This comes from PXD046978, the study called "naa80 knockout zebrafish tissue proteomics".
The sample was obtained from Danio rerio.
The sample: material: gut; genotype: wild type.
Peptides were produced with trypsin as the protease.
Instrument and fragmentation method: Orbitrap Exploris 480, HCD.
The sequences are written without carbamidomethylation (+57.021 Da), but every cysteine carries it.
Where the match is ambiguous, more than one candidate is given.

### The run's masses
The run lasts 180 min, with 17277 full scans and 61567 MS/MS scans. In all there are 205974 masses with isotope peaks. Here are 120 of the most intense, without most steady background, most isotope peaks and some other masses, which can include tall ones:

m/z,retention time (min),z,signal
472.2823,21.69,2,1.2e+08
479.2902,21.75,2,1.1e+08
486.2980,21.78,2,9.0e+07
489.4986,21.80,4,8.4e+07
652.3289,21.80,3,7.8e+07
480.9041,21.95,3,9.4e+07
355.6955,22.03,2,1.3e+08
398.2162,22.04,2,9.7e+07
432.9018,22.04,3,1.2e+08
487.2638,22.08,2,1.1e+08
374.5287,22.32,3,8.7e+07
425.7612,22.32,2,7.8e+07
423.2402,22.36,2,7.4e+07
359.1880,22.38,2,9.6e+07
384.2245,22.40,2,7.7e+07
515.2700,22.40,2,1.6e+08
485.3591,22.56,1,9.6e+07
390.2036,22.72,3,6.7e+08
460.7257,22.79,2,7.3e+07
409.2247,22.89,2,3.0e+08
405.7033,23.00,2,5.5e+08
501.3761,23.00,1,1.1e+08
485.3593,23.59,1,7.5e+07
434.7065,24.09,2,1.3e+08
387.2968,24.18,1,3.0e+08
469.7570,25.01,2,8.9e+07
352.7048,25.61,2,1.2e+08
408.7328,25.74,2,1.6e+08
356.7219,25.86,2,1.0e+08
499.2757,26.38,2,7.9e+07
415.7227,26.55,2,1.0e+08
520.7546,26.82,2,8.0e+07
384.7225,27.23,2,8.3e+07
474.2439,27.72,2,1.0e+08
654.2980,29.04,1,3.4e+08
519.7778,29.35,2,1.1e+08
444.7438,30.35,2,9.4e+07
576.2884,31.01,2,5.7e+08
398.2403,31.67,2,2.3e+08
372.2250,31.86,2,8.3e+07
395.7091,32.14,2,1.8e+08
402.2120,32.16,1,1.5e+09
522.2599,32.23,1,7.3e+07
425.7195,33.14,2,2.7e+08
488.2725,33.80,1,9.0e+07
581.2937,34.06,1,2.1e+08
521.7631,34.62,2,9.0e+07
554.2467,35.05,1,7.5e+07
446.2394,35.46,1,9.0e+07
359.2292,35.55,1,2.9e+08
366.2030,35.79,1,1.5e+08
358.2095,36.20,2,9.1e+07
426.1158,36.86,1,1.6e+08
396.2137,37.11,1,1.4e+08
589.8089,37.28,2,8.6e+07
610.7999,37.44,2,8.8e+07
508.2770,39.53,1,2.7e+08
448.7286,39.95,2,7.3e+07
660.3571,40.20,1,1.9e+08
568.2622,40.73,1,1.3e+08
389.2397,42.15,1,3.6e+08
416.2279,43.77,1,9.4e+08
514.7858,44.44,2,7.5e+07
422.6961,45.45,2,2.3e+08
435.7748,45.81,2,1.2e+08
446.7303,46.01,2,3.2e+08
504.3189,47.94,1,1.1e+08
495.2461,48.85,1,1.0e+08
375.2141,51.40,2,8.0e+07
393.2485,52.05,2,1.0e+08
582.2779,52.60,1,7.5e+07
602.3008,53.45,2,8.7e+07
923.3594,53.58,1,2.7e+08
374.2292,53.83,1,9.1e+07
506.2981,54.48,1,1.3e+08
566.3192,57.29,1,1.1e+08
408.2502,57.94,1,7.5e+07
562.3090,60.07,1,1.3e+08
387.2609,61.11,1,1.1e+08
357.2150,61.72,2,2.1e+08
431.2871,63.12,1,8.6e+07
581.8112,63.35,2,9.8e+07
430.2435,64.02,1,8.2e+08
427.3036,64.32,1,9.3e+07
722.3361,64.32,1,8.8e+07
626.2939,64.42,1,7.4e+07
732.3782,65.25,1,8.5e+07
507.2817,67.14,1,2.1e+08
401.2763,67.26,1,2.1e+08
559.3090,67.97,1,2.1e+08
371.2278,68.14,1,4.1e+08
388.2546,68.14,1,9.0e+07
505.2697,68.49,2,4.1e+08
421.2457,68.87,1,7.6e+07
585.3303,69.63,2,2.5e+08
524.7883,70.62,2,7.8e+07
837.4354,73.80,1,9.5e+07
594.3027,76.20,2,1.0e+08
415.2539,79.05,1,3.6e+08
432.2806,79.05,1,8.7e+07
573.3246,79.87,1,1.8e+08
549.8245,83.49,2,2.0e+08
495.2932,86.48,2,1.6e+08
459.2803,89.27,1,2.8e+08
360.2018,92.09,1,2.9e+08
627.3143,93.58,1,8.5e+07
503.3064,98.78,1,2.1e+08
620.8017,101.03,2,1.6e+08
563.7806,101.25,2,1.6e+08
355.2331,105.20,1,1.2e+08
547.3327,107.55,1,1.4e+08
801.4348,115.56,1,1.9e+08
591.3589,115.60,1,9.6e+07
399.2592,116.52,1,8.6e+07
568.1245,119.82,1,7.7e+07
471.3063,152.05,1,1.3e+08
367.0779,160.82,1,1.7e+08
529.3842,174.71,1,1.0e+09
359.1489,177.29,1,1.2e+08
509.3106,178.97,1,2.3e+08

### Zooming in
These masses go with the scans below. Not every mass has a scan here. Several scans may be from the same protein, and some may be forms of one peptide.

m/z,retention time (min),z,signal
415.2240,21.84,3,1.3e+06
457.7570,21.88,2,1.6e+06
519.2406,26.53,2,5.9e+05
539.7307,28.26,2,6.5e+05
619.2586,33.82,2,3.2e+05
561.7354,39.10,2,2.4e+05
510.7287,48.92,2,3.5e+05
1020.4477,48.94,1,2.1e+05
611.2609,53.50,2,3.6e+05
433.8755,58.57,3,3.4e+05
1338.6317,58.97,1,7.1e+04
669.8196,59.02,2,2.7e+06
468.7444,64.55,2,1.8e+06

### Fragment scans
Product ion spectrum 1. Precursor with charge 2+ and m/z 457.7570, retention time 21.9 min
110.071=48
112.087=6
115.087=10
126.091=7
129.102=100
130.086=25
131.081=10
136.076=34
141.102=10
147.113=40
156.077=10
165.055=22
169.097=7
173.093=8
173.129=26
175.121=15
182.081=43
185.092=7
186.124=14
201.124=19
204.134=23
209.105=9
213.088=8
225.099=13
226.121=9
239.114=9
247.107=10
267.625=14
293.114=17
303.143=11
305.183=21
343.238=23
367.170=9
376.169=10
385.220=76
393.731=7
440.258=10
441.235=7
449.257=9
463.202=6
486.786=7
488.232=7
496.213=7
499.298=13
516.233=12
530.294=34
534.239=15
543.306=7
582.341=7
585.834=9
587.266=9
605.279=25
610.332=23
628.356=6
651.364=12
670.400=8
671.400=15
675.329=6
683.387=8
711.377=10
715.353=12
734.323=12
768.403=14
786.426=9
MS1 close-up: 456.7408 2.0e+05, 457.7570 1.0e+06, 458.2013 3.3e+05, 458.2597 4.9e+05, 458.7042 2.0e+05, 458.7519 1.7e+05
Fragment matches: immonium R-17 at 112.087 | y1-18 at 129.102 | y1-17 at 130.086 | y1 at 147.113 | y2-18 at 186.124 | y2 at 204.134 | y3 at 305.183 | b3 at 385.220 | y5 at 530.294 | a5 at 582.341 | b5 at 610.332 | a6 at 683.387 | b6 at 711.377 | b7 at 768.403
Best match: RIDPQTGK 0.95
Protein: Regucalcin (rgn, Q6TLF6)

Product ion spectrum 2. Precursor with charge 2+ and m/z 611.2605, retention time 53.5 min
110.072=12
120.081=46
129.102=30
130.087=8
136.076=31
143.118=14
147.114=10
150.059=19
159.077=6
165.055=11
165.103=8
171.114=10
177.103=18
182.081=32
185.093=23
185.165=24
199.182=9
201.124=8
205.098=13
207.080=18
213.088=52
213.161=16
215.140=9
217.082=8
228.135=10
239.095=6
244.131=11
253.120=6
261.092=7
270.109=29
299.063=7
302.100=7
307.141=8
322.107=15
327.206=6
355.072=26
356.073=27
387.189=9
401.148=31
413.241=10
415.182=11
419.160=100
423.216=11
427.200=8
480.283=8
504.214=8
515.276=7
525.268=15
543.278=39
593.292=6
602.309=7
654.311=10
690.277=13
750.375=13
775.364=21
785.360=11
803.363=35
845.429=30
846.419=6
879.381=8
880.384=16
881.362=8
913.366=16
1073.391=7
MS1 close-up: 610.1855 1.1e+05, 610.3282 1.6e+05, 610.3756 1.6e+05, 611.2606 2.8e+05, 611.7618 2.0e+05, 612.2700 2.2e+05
Fragment matches: y1 at 150.059 | y2 at 207.080 | b2 at 261.092 | int PDG at 270.109 | int DEG at 302.100 | y3 at 322.107 | y4-18 at 401.148 | int DEGI at 415.182 | y4 at 419.160 | b4 at 504.214 | b6 at 690.277 | a7 at 775.364 | b7 at 803.363
Best match: MEKDEGIPDGM 0.99
Protein: Regucalcin (rgn, Q6TLF6)

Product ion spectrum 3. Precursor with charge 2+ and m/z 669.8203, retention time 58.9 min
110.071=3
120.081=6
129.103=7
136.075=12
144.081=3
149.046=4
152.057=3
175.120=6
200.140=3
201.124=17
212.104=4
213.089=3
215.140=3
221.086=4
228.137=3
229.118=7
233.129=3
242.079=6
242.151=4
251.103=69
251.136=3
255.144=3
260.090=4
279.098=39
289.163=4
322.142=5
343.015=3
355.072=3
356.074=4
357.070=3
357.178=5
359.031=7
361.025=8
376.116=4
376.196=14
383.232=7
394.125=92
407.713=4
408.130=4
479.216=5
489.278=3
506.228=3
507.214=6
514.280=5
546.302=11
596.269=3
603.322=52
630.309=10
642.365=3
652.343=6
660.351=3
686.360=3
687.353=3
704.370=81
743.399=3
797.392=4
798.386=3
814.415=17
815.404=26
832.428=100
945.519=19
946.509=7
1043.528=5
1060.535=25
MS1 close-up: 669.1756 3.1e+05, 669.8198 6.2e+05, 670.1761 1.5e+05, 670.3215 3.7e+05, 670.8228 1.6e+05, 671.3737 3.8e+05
Fragment matches: immonium Y at 136.075 | y1 at 175.120 | int LS at 201.124 | int GGL at 228.137 | int DI at 229.118 | int IQ at 242.151 | a2 at 251.103 | b2 at 279.098 | y2 at 289.163 | int DIQ at 357.178 | b3-18 at 376.116 | y3 at 376.196 | b3 at 394.125 | y8-18^2+ at 407.713 | a4 at 479.216 | y4 at 489.278 | b4 at 507.214 | y5 at 546.302 | y6 at 603.322 | y7-18 at 686.360 | y7-17 at 687.353 | y7 at 704.370 | y8-18 at 814.415 | y8-17 at 815.404 | y8 at 832.428 | y9 at 945.519 | y10-17 at 1043.528 | y10 at 1060.535
Best match: DYDIQTGGLSNR 0.99
Protein: Regucalcin (rgn, Q6TLF6)

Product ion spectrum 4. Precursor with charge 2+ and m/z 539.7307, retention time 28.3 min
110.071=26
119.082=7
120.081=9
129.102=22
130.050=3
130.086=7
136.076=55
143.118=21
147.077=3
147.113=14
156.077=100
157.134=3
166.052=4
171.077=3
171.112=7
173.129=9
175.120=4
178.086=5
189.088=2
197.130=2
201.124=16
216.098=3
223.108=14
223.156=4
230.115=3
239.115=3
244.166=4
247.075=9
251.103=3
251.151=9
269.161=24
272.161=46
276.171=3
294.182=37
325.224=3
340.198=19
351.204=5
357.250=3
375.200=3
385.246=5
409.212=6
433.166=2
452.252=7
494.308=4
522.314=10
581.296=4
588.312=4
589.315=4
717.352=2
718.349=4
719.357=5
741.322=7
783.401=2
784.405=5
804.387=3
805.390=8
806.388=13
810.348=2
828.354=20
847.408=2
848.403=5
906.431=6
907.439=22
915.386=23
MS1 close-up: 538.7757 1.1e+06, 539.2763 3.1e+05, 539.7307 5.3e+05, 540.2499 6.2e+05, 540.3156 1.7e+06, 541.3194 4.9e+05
Fragment matches: immonium F at 120.081 | y1-18 at 129.102 | y1-17 at 130.086 | immonium Y at 136.076 | y1 at 147.113 | a2 at 223.108 | b2 at 251.103 | y2-18 at 276.171 | y2 at 294.182 | y3 at 351.204 | y4 at 452.252 | y5 at 581.296 | y6 at 741.322 | y7-18 at 810.348 | y7 at 828.354 | y8 at 915.386
Best match: YSSCETGFK 0.99
Protein: a variant or close relative of Cytosolic purine 5'-nucleotidase (nt5c2a, A0A8M2B3I7)

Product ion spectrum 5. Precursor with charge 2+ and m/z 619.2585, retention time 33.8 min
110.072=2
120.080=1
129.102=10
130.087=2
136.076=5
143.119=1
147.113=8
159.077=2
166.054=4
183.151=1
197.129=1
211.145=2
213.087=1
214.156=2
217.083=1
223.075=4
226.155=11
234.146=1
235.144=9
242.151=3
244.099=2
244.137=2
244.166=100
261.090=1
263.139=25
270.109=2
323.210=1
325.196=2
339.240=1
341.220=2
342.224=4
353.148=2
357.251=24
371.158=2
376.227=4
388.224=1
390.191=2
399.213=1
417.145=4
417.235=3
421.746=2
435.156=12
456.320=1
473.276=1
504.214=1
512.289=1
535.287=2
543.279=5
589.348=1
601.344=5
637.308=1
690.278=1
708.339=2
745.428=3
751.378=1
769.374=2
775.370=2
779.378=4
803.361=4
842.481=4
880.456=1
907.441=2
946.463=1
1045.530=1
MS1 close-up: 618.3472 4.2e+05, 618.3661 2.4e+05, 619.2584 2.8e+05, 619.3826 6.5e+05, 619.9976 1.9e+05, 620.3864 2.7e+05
Compared with scan 2, this peptide measures about 16.00 Da heavier. Recurring here: scan 2's b2, b4, b6 and b7. Moved by the same mass: scan 2's y1 to 166.054, y2 to 223.075, y4 to 435.156.
Fragment matches: y2-64 at 159.077 | y1 at 166.054 | y2 at 223.075 | b2 at 261.090 | y4-64 at 371.158 | y4-18 at 417.145 | y4 at 435.156 | b4 at 504.214 | b6 at 690.278 | a7 at 775.370 | b7 at 803.361
Best match: MEKDEGIPDGM(ox) 0.85
Protein: Regucalcin (rgn, Q6TLF6)

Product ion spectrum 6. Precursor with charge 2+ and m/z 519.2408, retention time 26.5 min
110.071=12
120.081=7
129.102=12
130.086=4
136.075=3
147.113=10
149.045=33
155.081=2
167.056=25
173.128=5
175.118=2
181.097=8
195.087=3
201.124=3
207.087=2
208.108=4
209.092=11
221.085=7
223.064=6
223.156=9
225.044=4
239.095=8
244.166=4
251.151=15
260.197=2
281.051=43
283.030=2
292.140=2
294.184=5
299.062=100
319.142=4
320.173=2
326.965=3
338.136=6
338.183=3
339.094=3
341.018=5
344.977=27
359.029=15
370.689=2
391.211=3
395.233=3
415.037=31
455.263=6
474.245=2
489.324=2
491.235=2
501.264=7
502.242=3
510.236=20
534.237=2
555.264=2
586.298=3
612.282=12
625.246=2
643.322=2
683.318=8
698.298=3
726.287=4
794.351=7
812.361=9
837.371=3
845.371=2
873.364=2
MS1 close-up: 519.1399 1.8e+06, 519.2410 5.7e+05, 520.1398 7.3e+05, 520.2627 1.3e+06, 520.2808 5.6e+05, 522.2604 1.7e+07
Fragment matches: immonium F at 120.081 | y1-18 at 129.102 | y1-17 at 130.086 | y1 at 147.113 | b2-18 at 208.108 | b2-17 at 209.092 | y2 at 294.184 | b3-17 at 338.136 | y3 at 395.233 | precursor-18^2+ at 510.236 | y4 at 555.264 | y5 at 612.282 | b6-18 at 625.246 | y6 at 683.318 | b7-18 at 726.287 | y7-18 at 794.351 | y7 at 812.361 | b8-18 at 873.364
Best match: QPEAGCTFK 0.99
Protein: Regucalcin (rgn, Q6TLF6)

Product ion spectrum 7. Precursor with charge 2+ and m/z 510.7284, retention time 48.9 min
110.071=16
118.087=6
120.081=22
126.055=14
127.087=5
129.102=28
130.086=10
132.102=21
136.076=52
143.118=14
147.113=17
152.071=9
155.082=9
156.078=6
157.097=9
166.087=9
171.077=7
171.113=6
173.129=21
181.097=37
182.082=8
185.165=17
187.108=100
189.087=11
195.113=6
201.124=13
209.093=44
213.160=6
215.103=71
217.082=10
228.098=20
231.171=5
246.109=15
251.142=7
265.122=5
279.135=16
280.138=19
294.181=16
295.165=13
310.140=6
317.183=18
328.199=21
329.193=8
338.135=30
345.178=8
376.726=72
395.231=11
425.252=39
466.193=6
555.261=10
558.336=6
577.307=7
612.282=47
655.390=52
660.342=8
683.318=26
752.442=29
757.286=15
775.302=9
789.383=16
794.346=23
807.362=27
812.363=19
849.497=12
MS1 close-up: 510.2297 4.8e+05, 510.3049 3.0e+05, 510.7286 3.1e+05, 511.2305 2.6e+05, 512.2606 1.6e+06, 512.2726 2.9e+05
Relative to scan 6, the neutral mass is about 17.02 Da lighter. Recurring here: that scan's y1, y2, y3, y4, y5, y6 and y7.
Fragment matches: immonium F at 120.081 | y1-18 at 129.102 | y1-17 at 130.086 | y1 at 147.113 | a2 at 181.097 | b2 at 209.093 | y2 at 294.181 | a3 at 310.140 | b3 at 338.135 | y3 at 395.231 | b5 at 466.193 | y4 at 555.261 | y5 at 612.282 | y6 at 683.318 | y7-18 at 794.346 | y7 at 812.363
Best match: (pyro)-QPEAGCTFK 0.99
Protein: Regucalcin (rgn, Q6TLF6)

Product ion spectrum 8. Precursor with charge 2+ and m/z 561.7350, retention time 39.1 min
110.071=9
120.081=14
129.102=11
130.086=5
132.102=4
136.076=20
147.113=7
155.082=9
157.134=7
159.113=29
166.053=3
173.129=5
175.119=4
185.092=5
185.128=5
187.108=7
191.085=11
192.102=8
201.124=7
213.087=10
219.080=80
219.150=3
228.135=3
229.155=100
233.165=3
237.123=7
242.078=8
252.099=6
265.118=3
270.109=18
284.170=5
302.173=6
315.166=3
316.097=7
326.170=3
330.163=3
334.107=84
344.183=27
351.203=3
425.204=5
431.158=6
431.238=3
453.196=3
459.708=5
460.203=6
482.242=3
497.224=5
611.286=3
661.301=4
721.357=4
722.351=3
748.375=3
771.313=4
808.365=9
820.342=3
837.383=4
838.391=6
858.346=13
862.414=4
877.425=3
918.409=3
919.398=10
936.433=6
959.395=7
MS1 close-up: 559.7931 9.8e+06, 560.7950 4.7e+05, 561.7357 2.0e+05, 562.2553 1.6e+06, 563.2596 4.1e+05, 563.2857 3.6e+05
Fragment matches: immonium F at 120.081 | y1-18 at 129.102 | y1-17 at 130.086 | immonium Y at 136.076 | y1 at 147.113 | a2 at 237.123 | b2 at 265.118 | y3 at 351.203 | y4 at 482.242 | y5 at 611.286 | y6 at 771.313 | y7 at 858.346 | y8 at 959.395
Best match: YTSCEMGFK 0.90
Protein: Cytosolic purine 5'-nucleotidase (nt5c2a, A0A8M2B3I7)

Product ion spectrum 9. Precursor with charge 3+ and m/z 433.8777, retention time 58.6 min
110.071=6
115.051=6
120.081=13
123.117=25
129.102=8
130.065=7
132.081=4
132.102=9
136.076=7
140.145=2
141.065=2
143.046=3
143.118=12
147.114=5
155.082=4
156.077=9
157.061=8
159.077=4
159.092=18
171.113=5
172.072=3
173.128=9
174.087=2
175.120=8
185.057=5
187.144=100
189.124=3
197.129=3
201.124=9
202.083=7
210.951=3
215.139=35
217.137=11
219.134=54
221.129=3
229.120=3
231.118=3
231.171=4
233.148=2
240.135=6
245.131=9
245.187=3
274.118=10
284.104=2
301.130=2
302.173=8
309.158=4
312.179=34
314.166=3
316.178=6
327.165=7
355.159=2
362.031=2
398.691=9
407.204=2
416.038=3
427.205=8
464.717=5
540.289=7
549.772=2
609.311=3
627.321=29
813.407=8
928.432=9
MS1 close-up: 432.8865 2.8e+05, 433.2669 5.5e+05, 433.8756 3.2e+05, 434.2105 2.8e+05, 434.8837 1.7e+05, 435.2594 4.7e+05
Fragment matches: immonium H at 110.071 | immonium W at 159.092 | a2 at 174.087 | y1 at 175.120 | b2-17 at 185.057 | b2 at 202.083 | y2 at 312.179 | y5^2+ at 314.166 | b4-17 at 355.159 | y6-17^2+ at 398.691 | y6^2+ at 407.204 | y3 at 427.205 | y7^2+ at 464.717 | y4 at 540.289 | y9^2+ at 549.772 | y5-18 at 609.311 | y5 at 627.321 | y6 at 813.407 | y7 at 928.432
Best match: SNGLDWSLDHR 0.90
Protein: Regucalcin (rgn, Q6TLF6)

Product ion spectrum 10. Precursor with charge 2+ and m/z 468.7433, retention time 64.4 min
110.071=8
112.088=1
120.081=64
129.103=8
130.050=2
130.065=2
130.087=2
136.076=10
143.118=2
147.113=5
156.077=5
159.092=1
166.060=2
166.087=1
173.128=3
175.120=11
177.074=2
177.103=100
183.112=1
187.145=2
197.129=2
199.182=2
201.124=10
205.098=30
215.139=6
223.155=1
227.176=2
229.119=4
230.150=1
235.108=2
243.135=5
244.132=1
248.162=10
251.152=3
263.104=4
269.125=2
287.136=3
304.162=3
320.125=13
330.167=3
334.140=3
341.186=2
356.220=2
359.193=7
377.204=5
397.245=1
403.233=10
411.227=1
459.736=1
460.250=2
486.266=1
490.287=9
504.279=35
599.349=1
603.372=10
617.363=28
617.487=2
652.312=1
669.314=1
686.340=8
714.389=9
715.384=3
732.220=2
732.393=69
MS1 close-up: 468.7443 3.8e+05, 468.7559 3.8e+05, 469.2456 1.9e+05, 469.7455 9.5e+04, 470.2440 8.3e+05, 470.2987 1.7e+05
Fragment matches: immonium R-17 at 112.088 | immonium F at 120.081 | int TV-28 at 173.128 | y1 at 175.120 | a2 at 177.103 | int TV-18 at 183.112 | int LT-28 at 187.145 | int LT-18 at 197.129 | int TV at 201.124 | b2 at 205.098 | int LT at 215.139 | int DL at 229.119 | int FD-28 at 235.108 | y4-17^2+ at 244.132 | int FD at 263.104 | y2-17 at 287.136 | y2 at 304.162 | b3 at 320.125 | int DLT at 330.167 | y3 at 403.233 | precursor-18^2+ at 459.736 | y4-18 at 486.266 | y4 at 504.279 | y5-18 at 599.349 | y5 at 617.363 | y6 at 732.393
Best match: GFDLTVER 0.99
Protein: Cytosolic purine 5'-nucleotidase (nt5c2a, A0A8M2B3I7)

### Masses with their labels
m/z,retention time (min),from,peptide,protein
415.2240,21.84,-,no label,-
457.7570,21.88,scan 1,RIDPQTGK,rgn
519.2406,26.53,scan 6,QPEAGCTFK,rgn
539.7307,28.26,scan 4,YSSCETGFK,a variant or close relative of nt5c2a
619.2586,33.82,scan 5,MEKDEGIPDGM(ox),rgn
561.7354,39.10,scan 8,YTSCEMGFK,nt5c2a
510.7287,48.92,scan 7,(pyro)-QPEAGCTFK,rgn
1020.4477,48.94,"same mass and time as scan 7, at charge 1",(pyro)-QPEAGCTFK,rgn
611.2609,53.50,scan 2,MEKDEGIPDGM,rgn
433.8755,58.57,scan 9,SNGLDWSLDHR,rgn
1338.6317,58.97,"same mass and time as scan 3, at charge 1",DYDIQTGGLSNR,rgn
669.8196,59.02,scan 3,DYDIQTGGLSNR,rgn
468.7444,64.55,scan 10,GFDLTVER,nt5c2a

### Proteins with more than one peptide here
- Scans 1, 2, 3, 5, 6, 7 and 9: 5 peptides of Regucalcin (rgn, Q6TLF6). These scans cover residues 149-159, 175-186, 192-202, 222-229 and 271-279 of its 295 residues.
- Scans 4, 8 and 10: 3 peptides of Cytosolic purine 5'-nucleotidase (nt5c2a, A0A8M2B3I7) or of its close relatives.